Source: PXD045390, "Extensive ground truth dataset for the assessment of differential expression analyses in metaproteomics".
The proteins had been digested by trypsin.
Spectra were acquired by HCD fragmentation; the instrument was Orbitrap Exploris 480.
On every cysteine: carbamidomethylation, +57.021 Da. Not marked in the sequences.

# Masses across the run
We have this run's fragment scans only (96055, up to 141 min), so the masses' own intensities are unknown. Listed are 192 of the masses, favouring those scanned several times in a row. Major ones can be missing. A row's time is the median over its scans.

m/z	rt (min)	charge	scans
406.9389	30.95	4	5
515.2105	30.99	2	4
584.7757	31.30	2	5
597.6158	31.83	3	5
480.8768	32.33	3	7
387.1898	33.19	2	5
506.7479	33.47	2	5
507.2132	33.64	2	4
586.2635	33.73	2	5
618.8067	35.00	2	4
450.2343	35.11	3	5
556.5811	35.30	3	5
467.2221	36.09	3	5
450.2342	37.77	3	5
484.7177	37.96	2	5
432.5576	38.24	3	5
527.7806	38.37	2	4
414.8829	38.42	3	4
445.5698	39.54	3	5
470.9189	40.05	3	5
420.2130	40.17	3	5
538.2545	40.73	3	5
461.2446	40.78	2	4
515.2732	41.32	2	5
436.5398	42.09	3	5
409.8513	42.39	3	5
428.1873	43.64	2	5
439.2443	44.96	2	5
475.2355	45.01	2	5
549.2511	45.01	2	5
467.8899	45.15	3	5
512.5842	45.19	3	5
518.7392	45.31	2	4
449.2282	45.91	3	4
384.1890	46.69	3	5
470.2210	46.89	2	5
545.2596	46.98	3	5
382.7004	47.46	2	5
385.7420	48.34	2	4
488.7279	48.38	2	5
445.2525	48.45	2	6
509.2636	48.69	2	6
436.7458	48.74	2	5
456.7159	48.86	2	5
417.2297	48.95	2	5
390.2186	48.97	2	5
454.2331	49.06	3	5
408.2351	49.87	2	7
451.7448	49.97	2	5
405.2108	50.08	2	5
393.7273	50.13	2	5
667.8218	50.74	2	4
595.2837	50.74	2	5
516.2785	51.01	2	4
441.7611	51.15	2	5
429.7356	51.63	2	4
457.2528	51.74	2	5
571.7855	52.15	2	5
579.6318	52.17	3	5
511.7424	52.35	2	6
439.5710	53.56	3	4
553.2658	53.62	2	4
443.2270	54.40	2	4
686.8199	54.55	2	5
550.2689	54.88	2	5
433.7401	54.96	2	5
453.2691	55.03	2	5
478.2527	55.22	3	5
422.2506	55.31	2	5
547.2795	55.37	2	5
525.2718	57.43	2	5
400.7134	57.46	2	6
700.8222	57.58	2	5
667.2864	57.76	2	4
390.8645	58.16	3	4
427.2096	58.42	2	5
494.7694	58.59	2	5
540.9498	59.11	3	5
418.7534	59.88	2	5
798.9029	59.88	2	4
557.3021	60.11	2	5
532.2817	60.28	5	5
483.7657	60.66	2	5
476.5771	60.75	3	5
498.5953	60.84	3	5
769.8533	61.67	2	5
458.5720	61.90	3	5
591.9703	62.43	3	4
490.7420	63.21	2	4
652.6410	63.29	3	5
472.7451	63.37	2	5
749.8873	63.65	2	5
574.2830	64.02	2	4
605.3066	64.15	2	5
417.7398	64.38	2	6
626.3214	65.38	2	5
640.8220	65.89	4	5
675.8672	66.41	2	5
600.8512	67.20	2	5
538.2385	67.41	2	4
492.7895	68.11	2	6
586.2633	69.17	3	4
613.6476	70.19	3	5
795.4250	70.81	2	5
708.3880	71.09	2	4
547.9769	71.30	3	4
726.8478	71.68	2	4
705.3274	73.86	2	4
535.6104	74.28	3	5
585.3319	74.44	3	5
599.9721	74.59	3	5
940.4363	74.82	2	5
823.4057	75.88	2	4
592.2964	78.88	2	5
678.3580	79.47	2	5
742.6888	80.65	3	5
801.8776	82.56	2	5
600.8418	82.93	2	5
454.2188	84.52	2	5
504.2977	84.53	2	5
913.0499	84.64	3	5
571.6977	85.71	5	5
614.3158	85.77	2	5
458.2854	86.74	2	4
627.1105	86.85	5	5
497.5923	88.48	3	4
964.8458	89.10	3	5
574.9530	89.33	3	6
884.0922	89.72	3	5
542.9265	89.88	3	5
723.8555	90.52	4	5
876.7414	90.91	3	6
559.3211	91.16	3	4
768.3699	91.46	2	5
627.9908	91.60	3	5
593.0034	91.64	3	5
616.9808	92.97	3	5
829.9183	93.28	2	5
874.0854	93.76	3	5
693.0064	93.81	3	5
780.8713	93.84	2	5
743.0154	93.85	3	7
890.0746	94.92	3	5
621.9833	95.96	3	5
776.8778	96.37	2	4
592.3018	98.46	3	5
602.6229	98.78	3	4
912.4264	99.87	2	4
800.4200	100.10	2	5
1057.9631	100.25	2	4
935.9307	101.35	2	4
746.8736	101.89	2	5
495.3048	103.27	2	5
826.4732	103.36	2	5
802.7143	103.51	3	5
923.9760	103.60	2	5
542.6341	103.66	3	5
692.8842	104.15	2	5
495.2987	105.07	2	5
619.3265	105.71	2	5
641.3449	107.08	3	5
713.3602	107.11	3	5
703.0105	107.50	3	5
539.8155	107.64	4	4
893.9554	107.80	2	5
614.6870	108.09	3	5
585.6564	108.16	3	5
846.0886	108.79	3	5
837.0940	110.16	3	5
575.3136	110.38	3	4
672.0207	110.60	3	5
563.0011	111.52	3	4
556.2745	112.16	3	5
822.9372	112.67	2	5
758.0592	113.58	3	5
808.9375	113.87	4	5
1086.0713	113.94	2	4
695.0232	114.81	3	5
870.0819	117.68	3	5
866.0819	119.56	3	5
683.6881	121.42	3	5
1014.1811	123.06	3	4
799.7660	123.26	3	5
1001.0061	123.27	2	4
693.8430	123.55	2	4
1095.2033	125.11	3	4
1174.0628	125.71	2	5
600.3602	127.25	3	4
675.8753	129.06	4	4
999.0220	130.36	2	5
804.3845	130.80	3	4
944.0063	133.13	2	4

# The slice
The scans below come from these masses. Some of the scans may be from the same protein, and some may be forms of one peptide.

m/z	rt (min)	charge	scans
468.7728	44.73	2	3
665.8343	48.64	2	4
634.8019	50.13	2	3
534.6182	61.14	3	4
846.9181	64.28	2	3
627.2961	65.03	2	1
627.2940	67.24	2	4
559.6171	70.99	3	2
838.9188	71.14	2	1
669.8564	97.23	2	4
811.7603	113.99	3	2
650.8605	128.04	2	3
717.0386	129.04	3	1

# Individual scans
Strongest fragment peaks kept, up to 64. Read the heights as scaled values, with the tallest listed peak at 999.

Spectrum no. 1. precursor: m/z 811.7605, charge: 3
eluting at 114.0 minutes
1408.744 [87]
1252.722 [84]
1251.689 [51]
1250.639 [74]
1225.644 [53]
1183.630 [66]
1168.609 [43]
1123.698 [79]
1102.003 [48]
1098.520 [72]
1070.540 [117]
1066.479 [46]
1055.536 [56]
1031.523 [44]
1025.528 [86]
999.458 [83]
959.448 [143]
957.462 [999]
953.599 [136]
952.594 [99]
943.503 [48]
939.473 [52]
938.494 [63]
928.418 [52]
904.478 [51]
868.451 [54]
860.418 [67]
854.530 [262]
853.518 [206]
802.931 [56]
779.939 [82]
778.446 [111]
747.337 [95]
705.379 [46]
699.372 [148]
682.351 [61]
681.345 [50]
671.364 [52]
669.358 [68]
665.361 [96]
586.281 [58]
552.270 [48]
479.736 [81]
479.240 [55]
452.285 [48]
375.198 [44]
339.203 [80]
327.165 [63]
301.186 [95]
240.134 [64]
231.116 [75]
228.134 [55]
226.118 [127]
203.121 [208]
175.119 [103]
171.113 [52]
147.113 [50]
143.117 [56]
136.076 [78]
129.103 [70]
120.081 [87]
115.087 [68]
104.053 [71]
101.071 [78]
Peaks accounted for:
175.119,y1+ +R
375.198,y3+ +AE
747.337,y6+ +NEE
860.418,y7+ +L
957.462,y8+ +P
479.240,y8++
1070.540,y9+ +L
1183.630,y10+ +L
1408.744,y12+ +PQ
171.113,b2+ +GI
586.281,b6+
699.372,b7+ +L
938.494,b10+ +PAA
1025.528,b11+ +S
1250.639,b13+ +PQ
682.351,b7-NH3+
143.117,a2+
240.134,internal PAA
327.165,internal PAAS
339.203,internal QLP
452.285,internal PQLL
101.071,immonium Q
Peptide: GITADQLPAASPQLLPLNEEAER
Reliability: secure
Source protein: Carboxymuconolactone decarboxylase (RL2355, Q1MGS4, Rhizobium johnstonii)

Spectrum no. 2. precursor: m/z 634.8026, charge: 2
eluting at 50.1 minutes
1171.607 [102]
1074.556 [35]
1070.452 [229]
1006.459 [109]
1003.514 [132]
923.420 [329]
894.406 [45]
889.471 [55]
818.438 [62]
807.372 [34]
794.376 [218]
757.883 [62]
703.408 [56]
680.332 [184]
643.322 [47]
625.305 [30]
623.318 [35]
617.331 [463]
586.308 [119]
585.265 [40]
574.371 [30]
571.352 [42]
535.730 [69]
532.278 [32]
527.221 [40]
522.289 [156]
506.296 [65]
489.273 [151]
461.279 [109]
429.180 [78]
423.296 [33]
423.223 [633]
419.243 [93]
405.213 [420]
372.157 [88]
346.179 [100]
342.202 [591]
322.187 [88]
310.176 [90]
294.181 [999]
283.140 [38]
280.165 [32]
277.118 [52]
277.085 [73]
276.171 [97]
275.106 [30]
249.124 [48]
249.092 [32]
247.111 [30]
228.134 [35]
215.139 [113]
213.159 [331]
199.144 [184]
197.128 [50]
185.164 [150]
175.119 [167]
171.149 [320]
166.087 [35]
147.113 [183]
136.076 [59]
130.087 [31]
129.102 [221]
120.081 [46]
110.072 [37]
Peaks accounted for:
175.119,y1+ +R
322.187,y2+ +F
623.318,y5+ +TAE
680.332,y6+ +G
794.376,y7+ +N
923.420,y8+ +E
1070.452,y9+ +M[Oxidation]
535.730,y9++
585.265,y10++ +V
199.144,b2+ +VV
346.179,b3+ +M[Oxidation]
1006.459,y9-CH4SO+
527.221,y9-NH3++
171.149,a2+
120.081,immonium F
Peptide: VVM[Oxidation]ENGTAEFR
Reliability: secure
Source protein: NifU iron-sulphur cluster scaffold protein (fssA, Q1MMB1, Rhizobium johnstonii)
Further peaks fit a co-eluting peptide: EIM[Oxidation]GATNPANADEGTIRK (3+, m/z 635.31): y1+ 147.113, y6+ 703.408, y7+ 818.438, y8+ 889.471, y9+ 1003.514, y10+ 1074.556, y11+ 1171.607

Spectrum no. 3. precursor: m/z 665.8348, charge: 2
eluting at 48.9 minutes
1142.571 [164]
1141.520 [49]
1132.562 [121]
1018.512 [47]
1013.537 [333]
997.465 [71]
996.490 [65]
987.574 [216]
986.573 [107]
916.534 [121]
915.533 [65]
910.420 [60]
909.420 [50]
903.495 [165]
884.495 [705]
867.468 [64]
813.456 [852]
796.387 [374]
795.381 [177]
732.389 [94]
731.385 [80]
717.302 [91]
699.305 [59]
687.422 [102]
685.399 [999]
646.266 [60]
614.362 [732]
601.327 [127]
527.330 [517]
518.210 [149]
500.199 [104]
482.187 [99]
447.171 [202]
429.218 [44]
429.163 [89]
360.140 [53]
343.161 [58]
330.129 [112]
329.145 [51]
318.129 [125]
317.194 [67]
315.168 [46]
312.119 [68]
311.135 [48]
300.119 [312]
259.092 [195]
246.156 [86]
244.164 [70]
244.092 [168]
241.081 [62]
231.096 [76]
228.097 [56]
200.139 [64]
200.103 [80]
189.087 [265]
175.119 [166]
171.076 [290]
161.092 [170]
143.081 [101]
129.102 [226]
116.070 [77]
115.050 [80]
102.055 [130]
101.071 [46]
Peaks accounted for:
175.119,y1+ +R
246.156,y2+ +A
317.194,y3+ +A
527.330,y5+ +PL
614.362,y6+ +S
685.399,y7+ +A
813.456,y8+ +Q
884.495,y9+ +A
1013.537,y10+ +E
1142.571,y11+ +E
189.087,b2+ +ST
318.129,b3+ +E
447.171,b4+ +E
518.210,b5+ +A
646.266,b6+ +Q
717.302,b7+ +A
867.468,y9-NH3+
171.076,b2-H2O+
300.119,b3-H2O+
429.163,b4-H2O+
500.199,b5-H2O+
161.092,a2+
143.081,internal AA
200.103,internal AQ
231.096,internal TE
241.081,internal EE-H2O
259.092,internal EE
311.135,internal EAQ-H2O
312.119,internal EEA-H2O
329.145,internal EAQ
330.129,internal EEA
360.140,internal TEE
101.071,immonium Q
102.055,immonium E
Peptide: STEEAQASPLAAR
Reliability: secure
Source protein: NifU iron-sulphur cluster scaffold protein (fssA, Q1MMB1, Rhizobium johnstonii)

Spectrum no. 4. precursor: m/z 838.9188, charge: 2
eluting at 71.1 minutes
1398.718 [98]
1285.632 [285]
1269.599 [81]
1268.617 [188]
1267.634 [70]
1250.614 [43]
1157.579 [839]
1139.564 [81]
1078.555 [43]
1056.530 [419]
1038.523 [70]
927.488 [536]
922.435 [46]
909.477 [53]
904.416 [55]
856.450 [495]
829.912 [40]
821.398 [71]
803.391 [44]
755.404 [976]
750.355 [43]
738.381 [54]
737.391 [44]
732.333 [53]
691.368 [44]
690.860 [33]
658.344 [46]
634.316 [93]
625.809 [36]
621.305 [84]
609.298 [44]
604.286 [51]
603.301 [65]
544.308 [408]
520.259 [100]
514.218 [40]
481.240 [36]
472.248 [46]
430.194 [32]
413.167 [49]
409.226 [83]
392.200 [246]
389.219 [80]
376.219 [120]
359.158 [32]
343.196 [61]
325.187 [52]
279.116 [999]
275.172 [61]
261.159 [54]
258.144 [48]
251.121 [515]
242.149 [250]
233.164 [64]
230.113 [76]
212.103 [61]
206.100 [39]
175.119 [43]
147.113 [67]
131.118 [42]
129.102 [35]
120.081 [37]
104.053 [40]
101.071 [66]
Peaks accounted for:
147.113,y1+ +K
275.172,y2+ +Q
376.219,y3+ +T
544.308,y5+ +PA
658.344,y6+ +N
755.404,y7+ +P
856.450,y8+ +T
927.488,y9+ +A
1056.530,y10+ +E
1157.579,y11+ +T
1285.632,y12+ +Q
1398.718,y13+ +I
279.116,b2+ +MF
392.200,b3+ +I
520.259,b4+ +Q
621.305,b5+ +T
750.355,b6+ +E
922.435,b8+ +AT
129.102,y1-H2O+
258.144,y2-NH3+
737.391,y7-H2O+
738.381,y7-NH3+
909.477,y9-H2O+
1038.523,y10-H2O+
1139.564,y11-H2O+
1267.634,y12-H2O+
1268.617,y12-NH3+
634.316,y12-H2O++
690.860,y13-H2O++
603.301,b5-H2O+
732.333,b6-H2O+
904.416,b8-H2O+
251.121,a2+
829.912,parent-H2O++
212.103,internal PN
230.113,internal QT
233.164,internal FI-CO
242.149,internal IQ
261.159,internal FI
325.187,internal IQT-H2O
343.196,internal IQT
359.158,internal QTE
389.219,internal FIQ
430.194,internal QTEA
481.240,internal PNPAT
609.298,internal PNPATQ
101.071,immonium Q
104.053,immonium M
120.081,immonium F
Peptide: MFIQTEATPNPATQK
Reliability: secure
Source protein: NifU iron-sulphur cluster scaffold protein (fssA, Q1MMB1, Rhizobium johnstonii)

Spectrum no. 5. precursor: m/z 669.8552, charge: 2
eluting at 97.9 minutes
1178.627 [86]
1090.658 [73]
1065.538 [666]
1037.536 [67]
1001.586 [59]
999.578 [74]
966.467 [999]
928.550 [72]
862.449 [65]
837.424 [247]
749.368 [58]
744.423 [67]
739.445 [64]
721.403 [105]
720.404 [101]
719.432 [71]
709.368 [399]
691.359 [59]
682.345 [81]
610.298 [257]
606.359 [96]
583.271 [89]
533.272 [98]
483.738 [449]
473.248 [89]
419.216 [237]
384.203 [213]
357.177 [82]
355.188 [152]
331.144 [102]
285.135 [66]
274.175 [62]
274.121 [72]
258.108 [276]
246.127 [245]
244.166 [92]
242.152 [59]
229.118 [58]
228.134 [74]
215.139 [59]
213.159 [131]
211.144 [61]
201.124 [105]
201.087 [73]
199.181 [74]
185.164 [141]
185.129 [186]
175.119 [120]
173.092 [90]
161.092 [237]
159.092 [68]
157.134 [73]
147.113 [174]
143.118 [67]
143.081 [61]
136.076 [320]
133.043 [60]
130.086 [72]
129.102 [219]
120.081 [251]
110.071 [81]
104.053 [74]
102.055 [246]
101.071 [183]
Peaks accounted for:
161.092,y2+ +AA
274.175,y3+ +I
285.135,b2+ +HF
384.203,b3+ +V
610.298,b5+ +PE
709.368,b6+ +V
355.188,b6++
837.424,b7+ +Q
419.216,b7++
966.467,b8+ +E
483.738,b8++
1065.538,b9+ +V
533.272,b9++
1178.627,b10+ +I
143.081,y2-H2O+
691.359,b6-H2O+
1037.536,a9+
157.134,internal IA-CO
185.129,internal IA
185.164,internal VI-CO
201.124,internal EV-CO
213.159,internal VI
228.134,internal VQ
229.118,internal EV
258.108,internal QE
357.177,internal EVQ
583.271,internal PEVQE
682.345,internal PEVQEV
101.071,immonium Q
102.055,immonium E
110.071,immonium H
120.081,immonium F
Peptide: HFVPEVQEVIAA
Reliability: secure
Source protein: NifU iron-sulphur cluster scaffold protein (fssA, Q1MMB1, Rhizobium johnstonii)

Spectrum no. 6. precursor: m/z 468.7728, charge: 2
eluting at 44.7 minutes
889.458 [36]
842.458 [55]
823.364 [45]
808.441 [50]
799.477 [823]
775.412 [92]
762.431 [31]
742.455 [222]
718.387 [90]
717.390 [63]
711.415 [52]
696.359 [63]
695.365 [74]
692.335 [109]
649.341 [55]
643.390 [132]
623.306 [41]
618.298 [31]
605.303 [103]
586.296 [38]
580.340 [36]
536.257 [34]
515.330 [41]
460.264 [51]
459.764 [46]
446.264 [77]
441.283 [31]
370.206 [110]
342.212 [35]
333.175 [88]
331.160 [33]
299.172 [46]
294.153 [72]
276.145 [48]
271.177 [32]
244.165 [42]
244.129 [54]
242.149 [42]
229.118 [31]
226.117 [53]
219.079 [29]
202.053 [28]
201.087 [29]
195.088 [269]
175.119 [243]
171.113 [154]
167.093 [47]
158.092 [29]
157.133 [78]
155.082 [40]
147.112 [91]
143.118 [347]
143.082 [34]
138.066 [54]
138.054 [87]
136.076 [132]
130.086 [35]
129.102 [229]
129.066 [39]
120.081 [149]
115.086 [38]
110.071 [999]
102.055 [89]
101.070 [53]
Peaks accounted for:
175.119,y1+ +R
515.330,y4+ +NLL
643.390,y5+ +Q
742.455,y6+ +V
799.477,y7+ +G
195.088,b2+ +HG
294.153,b3+ +V
536.257,b5+ +QN
649.341,b6+ +L
762.431,b7+ +L
158.092,y1-NH3+
271.177,y2-NH3+
276.145,b3-H2O+
167.093,a2+
459.764,parent-H2O++
101.070,immonium Q
110.071,immonium H
460.264,parent-H2O++ isotope
Peptide: HGVQNLLR
Reliability: secure
Source protein: NifU iron-sulphur cluster scaffold protein (fssA, Q1MMB1, Rhizobium johnstonii)
Further peaks fit a co-eluting peptide: AVAAGM[Oxidation]NPM[Oxidation]DLKR (3+, m/z 469.23): b2+ 171.113, b3+ 242.149, b5+ 370.206, y6+ 775.412, y7+ 889.458

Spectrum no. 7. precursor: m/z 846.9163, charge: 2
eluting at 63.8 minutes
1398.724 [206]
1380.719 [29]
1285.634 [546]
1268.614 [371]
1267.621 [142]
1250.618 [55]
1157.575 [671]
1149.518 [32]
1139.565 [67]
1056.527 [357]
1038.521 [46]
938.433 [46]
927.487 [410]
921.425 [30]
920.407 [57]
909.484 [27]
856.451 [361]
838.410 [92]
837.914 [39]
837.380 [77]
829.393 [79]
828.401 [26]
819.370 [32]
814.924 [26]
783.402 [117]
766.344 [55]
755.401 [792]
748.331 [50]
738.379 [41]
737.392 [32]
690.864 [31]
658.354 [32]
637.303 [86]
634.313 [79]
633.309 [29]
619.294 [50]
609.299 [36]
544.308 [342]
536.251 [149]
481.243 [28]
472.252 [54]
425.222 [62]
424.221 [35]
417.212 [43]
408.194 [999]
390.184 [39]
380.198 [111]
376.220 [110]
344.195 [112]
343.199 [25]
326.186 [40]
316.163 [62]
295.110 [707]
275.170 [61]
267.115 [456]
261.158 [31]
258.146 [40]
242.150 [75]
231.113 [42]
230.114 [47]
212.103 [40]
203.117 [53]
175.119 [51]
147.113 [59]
Relative to scan 4, the neutral mass is about 15.99 Da heavier. The peaks in common include scan 4's y6+, y7+, y8+, y9+, y10+, y11+, y12+ and y13+. Shifted by that mass: that scan's b2+ to 295.110, b3+ to 408.194, b4+ to 536.251, b5+ to 637.303, b6+ to 766.344.
Peaks accounted for:
147.113,y1+ +K
275.170,y2+ +Q
376.220,y3+ +T
544.308,y5+ +PA
658.354,y6+ +N
755.401,y7+ +P
856.451,y8+ +T
927.487,y9+ +A
1056.527,y10+ +E
1157.575,y11+ +T
1285.634,y12+ +Q
1398.724,y13+ +I
295.110,b2+ +M[Oxidation]F
408.194,b3+ +I
536.251,b4+ +Q
637.303,b5+ +T
766.344,b6+ +E
837.380,b7+ +A
938.433,b8+ +T
1149.518,b10+ +PN
258.146,y2-NH3+
737.392,y7-H2O+
738.379,y7-NH3+
909.484,y9-H2O+
1038.521,y10-H2O+
1139.565,y11-H2O+
1267.621,y12-H2O+
1268.614,y12-NH3+
634.313,y12-H2O++
1380.719,y13-H2O+
690.864,y13-H2O++
231.113,b2-CH4SO+
344.195,b3-CH4SO+
390.184,b3-H2O+
472.252,b4-CH4SO+
619.294,b5-H2O+
748.331,b6-H2O+
819.370,b7-H2O+
920.407,b8-H2O+
267.115,a2+
380.198,a3+
837.914,parent-H2O++
838.410,parent-NH3++
212.103,internal PN
230.114,internal QT
242.150,internal IQ
261.158,internal FI
343.199,internal IQT
481.243,internal PNPAT
609.299,internal PNPATQ
Peptide: M[Oxidation]FIQTEATPNPATQK
Reliability: secure
Source protein: NifU iron-sulphur cluster scaffold protein (fssA, Q1MMB1, Rhizobium johnstonii)

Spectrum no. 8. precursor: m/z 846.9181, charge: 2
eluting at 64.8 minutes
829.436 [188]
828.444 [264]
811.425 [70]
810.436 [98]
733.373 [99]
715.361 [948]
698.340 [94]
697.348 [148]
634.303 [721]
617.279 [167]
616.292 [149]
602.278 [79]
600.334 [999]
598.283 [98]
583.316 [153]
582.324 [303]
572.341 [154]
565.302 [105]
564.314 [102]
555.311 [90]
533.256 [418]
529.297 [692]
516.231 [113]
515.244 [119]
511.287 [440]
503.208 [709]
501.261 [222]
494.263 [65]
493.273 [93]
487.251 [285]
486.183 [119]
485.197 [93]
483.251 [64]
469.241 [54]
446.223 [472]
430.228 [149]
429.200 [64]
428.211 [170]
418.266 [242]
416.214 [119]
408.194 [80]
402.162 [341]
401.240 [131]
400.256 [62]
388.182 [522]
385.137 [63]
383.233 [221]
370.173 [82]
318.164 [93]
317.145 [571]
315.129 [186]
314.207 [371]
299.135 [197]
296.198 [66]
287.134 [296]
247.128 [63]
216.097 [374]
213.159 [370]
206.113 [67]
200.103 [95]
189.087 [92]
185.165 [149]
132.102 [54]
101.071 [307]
Peaks accounted for:
408.194,b3+ +M[Oxidation]FI
430.228,y4-NH3+
101.071,immonium Q
Peptide: M[Oxidation]FIQTEATPNPATQK
Reliability: uncertain
Source protein: NifU iron-sulphur cluster scaffold protein (fssA, Q1MMB1, Rhizobium johnstonii), if the peptide is right

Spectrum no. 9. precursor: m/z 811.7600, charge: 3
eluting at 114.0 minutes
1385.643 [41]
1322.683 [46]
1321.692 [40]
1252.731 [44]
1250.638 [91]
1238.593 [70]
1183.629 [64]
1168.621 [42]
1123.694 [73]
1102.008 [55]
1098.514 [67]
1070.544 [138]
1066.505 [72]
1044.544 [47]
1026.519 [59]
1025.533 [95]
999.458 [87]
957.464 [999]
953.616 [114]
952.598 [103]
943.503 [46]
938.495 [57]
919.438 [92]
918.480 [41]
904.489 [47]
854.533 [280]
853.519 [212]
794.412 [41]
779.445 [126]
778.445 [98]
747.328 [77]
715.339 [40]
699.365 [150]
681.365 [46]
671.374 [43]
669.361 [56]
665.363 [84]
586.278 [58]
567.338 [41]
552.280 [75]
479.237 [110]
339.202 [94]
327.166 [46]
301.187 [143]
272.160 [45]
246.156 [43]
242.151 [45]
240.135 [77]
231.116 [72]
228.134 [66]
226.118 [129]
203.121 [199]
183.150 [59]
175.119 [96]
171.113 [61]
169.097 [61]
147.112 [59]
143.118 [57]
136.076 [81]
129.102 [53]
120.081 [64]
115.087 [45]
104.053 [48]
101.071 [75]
Same precursor as scan 1 and at about the same time. Recurring here: that scan's b11+, b13+, y1+, y6+, y8+, y8++, y9+ and y10+.
Peaks accounted for:
175.119,y1+ +R
747.328,y6+
957.464,y8+ +PL
479.237,y8++
1070.544,y9+ +L
1183.629,y10+ +L
171.113,b2+ +GI
272.160,b3+ +T
586.278,b6+ +ADQ
699.365,b7+ +L
938.495,b10+ +PAA
1025.533,b11+ +S
1250.638,b13+ +PQ
681.365,b7-H2O+
143.118,a2+
671.374,a7+
240.135,internal PAA
327.166,internal PAAS
339.202,internal QLP
552.280,internal PAASPQ
101.071,immonium Q
Peptide: GITADQLPAASPQLLPLNEEAER
Reliability: secure
Source protein: Carboxymuconolactone decarboxylase (RL2355, Q1MGS4, Rhizobium johnstonii)

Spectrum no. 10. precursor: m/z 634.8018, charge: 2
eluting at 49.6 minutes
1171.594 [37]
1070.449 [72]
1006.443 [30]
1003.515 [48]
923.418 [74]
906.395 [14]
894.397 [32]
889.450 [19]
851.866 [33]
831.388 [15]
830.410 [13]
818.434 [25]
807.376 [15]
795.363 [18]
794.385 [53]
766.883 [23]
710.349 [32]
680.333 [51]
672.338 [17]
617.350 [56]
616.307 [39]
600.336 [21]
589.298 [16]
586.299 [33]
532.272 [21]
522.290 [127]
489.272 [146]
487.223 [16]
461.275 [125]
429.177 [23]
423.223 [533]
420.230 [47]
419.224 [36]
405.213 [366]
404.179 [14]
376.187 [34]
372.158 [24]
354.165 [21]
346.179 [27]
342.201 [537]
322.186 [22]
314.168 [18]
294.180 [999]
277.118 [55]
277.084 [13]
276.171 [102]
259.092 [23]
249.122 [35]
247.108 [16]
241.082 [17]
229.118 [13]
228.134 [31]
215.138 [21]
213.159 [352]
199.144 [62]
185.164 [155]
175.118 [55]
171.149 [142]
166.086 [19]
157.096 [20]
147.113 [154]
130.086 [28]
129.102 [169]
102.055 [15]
The same precursor as scan 2 and at about the same time. Shared peaks include that scan's b2+, b3+, y1+, y2+, y6+, y8+ and y9+.
Peaks accounted for:
175.118,y1+ +R
322.186,y2+ +F
680.333,y6+
923.418,y8+ +EN
1070.449,y9+ +M[Oxidation]
199.144,b2+ +VV
346.179,b3+ +M[Oxidation]
906.395,y8-NH3+
171.149,a2+
102.055,immonium E
Peptide: VVM[Oxidation]ENGTAEFR
Reliability: probable
Source protein: NifU iron-sulphur cluster scaffold protein (fssA, Q1MMB1, Rhizobium johnstonii)

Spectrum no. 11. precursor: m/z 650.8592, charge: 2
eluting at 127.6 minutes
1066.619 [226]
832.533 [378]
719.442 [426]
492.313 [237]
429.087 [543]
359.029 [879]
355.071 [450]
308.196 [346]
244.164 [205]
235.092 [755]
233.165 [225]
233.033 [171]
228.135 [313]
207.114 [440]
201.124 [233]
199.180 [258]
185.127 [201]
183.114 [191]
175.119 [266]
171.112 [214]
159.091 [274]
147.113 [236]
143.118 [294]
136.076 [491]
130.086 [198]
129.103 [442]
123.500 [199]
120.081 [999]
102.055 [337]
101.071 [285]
Peaks accounted for: none
Peptide: none found

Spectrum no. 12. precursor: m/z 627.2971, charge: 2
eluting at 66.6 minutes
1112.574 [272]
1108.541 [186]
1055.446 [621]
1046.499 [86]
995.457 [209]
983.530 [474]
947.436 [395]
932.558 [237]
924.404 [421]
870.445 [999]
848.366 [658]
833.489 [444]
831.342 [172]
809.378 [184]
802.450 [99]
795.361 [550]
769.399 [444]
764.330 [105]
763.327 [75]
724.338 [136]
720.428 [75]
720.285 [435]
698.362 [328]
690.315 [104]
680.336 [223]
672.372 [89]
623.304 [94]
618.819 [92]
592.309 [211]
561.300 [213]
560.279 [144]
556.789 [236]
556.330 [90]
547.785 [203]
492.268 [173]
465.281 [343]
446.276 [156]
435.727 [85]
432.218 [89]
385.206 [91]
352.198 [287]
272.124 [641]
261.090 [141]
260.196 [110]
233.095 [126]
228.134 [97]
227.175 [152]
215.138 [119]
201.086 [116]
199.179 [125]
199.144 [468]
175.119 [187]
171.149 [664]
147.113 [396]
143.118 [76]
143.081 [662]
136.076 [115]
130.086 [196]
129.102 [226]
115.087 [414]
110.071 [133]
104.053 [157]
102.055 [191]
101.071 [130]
Relative to scan 10, the neutral mass is about 15.01 Da lighter. Shared peaks include that scan's b2+, y1+ and y6+. Moved by the same mass: that scan's y9+ to 1055.446.
Peaks accounted for:
175.119,y1+ +R
680.336,y6+
795.361,y7+ +N[Deamidated]
924.404,y8+ +E
1055.446,y9+ +M
199.144,b2+ +VV
171.149,a2+
102.055,immonium E
104.053,immonium M
Peptide: VVMEN[Deamidated]GTAEFR
Reliability: secure
Source protein: NifU iron-sulphur cluster scaffold protein (fssA, Q1MMB1, Rhizobium johnstonii)

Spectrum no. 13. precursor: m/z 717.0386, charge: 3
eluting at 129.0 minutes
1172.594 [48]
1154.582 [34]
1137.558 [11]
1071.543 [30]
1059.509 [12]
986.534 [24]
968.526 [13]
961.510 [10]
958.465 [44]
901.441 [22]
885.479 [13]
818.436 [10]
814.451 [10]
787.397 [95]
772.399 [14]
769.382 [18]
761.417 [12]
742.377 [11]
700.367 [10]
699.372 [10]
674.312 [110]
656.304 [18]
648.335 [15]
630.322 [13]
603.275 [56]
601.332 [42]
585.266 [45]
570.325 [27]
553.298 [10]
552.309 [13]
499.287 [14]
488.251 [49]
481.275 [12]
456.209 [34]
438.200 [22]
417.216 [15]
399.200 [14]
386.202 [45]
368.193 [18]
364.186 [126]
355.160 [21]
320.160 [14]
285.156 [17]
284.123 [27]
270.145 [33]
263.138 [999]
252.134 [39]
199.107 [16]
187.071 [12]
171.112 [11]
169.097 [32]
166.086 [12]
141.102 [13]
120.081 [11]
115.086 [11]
Peaks accounted for:
285.156,b6++
769.382,b8+ +EA
Peptide: LANGGREAVTGTVDVTNVYGR
Reliability: outside chance
Other possibilities: LRDEFLNETLFSSLTHAR (outside chance)
Source protein: Uncharacterized protein (A4A59_013240, A0ACD5EYN7, Rhizobium leguminosarum), if the peptide is right

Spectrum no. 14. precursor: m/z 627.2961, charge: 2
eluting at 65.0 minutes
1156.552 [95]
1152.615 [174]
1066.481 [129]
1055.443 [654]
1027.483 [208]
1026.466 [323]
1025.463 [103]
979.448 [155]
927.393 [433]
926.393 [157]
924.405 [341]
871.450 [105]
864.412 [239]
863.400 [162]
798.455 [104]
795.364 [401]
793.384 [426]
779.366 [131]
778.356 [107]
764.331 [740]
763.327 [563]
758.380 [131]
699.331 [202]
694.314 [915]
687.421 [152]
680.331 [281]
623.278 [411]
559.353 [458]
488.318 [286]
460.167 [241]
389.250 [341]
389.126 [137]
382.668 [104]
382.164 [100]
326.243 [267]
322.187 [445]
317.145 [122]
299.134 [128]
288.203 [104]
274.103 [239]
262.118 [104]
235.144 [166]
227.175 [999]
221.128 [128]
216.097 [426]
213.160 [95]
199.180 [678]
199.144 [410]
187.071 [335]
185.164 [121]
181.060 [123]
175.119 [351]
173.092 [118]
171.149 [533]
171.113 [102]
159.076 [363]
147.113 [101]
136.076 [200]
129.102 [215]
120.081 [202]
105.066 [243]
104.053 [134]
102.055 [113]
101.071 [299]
Same precursor as scan 12, but 2 min earlier. Recurring here: that scan's b2+, y1+, y6+, y7+, y8+ and y9+.
Peaks accounted for:
175.119,y1+ +R
322.187,y2+ +F
680.331,y6+
795.364,y7+ +N[Deamidated]
924.405,y8+ +E
1055.443,y9+ +M
199.144,b2+ +VV
171.149,a2+
274.103,internal N[Deamidated]GT
102.055,immonium E
104.053,immonium M
120.081,immonium F
Peptide: VVMEN[Deamidated]GTAEFR
Reliability: secure
Source protein: NifU iron-sulphur cluster scaffold protein (fssA, Q1MMB1, Rhizobium johnstonii)

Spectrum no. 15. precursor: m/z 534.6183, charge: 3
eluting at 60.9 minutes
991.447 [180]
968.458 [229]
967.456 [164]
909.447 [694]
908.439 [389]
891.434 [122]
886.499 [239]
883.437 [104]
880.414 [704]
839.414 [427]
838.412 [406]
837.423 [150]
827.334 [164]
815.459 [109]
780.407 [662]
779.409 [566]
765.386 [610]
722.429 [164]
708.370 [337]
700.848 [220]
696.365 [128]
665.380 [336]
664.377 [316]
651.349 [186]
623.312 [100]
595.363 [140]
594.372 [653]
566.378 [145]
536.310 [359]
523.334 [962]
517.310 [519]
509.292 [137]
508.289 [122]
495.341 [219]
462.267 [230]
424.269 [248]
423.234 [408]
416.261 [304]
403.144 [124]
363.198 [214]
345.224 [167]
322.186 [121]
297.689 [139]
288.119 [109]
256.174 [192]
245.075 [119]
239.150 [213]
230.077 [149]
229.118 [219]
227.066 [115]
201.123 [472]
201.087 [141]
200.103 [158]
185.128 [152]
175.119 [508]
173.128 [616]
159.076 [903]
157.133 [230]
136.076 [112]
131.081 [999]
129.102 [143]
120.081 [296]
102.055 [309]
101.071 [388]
Peaks accounted for:
175.119,y1+ +R
322.186,y2+ +F
423.234,y3+ +T
651.349,y5+ +DI
708.370,y6+ +G
765.386,y7+ +G
880.414,y8+ +D
256.174,b2+ +VR
424.269,b4+ +PA
523.334,b5+ +V
594.372,b6+ +A
297.689,b6++
722.429,b7+ +Q
991.447,y9-NH3+
239.150,b2-NH3+
120.081,b2-NH3++
495.341,a5+
566.378,a6+
230.077,internal DGG
101.071,immonium Q
Peptide: VRPAVAQDGGDITFR
Reliability: secure
Source protein: NifU iron-sulphur cluster scaffold protein (fssA, Q1MMB1, Rhizobium johnstonii)
Further peaks fit a co-eluting peptide: SAEDFTAAVR (2+, m/z 533.76): b2+ 159.076, b3+ 288.119, y3+ 345.224, b4+ 403.144, y4+ 416.261, y5+ 517.310, y6+ 664.377, y8+ 908.439

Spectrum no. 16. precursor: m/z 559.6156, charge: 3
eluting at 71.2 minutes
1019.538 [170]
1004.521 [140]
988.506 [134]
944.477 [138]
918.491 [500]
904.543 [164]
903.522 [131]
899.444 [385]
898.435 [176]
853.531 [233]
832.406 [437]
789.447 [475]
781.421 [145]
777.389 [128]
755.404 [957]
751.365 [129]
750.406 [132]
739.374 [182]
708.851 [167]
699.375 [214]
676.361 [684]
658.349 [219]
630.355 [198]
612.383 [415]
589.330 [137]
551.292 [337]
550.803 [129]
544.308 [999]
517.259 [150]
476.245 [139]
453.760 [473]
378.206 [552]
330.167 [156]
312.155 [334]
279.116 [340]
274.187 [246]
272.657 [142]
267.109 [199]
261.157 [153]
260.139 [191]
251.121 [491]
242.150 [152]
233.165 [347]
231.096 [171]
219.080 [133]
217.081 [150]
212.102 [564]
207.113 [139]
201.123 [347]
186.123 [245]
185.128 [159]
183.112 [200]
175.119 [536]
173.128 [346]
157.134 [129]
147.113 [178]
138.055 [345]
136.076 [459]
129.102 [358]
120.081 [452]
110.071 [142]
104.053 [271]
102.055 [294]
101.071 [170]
The same neutral mass as scan 4, at another charge and at about the same time. Shared peaks include that scan's b2+, y1+, y5+, y6+ and y7+.
Peaks accounted for:
147.113,y1+ +K
544.308,y5+
272.657,y5++
658.349,y6+ +N
755.404,y7+ +P
378.206,y7++
279.116,b2+ +MF
129.102,y1-H2O+
251.121,a2+
101.071,immonium Q
102.055,immonium E
104.053,immonium M
120.081,immonium F
Peptide: MFIQTEATPNPATQK
Reliability: probable
Source protein: NifU iron-sulphur cluster scaffold protein (fssA, Q1MMB1, Rhizobium johnstonii)
Further peaks fit a co-eluting peptide: VTEISLSDVR (2+, m/z 559.80): y1+ 175.119, b2+ 201.123, y2+ 274.187, b3+ 330.167, y4+ 476.245, y5+ 589.330, y6+ 676.361, y7+ 789.447, y8+ 918.491, y9+ 1019.538

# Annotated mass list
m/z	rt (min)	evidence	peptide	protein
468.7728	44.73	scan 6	HGVQNLLR	fssA
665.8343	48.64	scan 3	STEEAQASPLAAR	fssA
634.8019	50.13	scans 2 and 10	VVM[Oxidation]ENGTAEFR	fssA
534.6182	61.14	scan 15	VRPAVAQDGGDITFR	fssA
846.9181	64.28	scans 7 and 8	M[Oxidation]FIQTEATPNPATQK	fssA
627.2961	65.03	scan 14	VVMEN[Deamidated]GTAEFR	fssA
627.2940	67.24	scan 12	VVMEN[Deamidated]GTAEFR	fssA
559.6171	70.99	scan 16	MFIQTEATPNPATQK	fssA
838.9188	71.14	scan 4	MFIQTEATPNPATQK	fssA
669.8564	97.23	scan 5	HFVPEVQEVIAA	fssA
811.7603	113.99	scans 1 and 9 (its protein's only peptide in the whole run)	GITADQLPAASPQLLPLNEEAER	Carboxymuconolactone decarboxylase (Q1MGS4) (rests on one peptide)
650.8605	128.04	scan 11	no label	-
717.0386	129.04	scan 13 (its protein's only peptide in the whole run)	LANGGREAVTGTVDVTNVYGR (only a guess)	Uncharacterized protein (A0ACD5EYN7), if the peptide is right (rests on one peptide)

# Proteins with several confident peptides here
- Scans 2, 3, 4, 5, 6, 7, 10, 12, 14, 15 and 16: 6 peptides of NifU iron-sulphur cluster scaffold protein (fssA, Q1MMB1, Rhizobium johnstonii). These scans cover residues 1-15, 21-44, 128-142 and 169-188 of its 188 residues. Scan 8 may belong here too.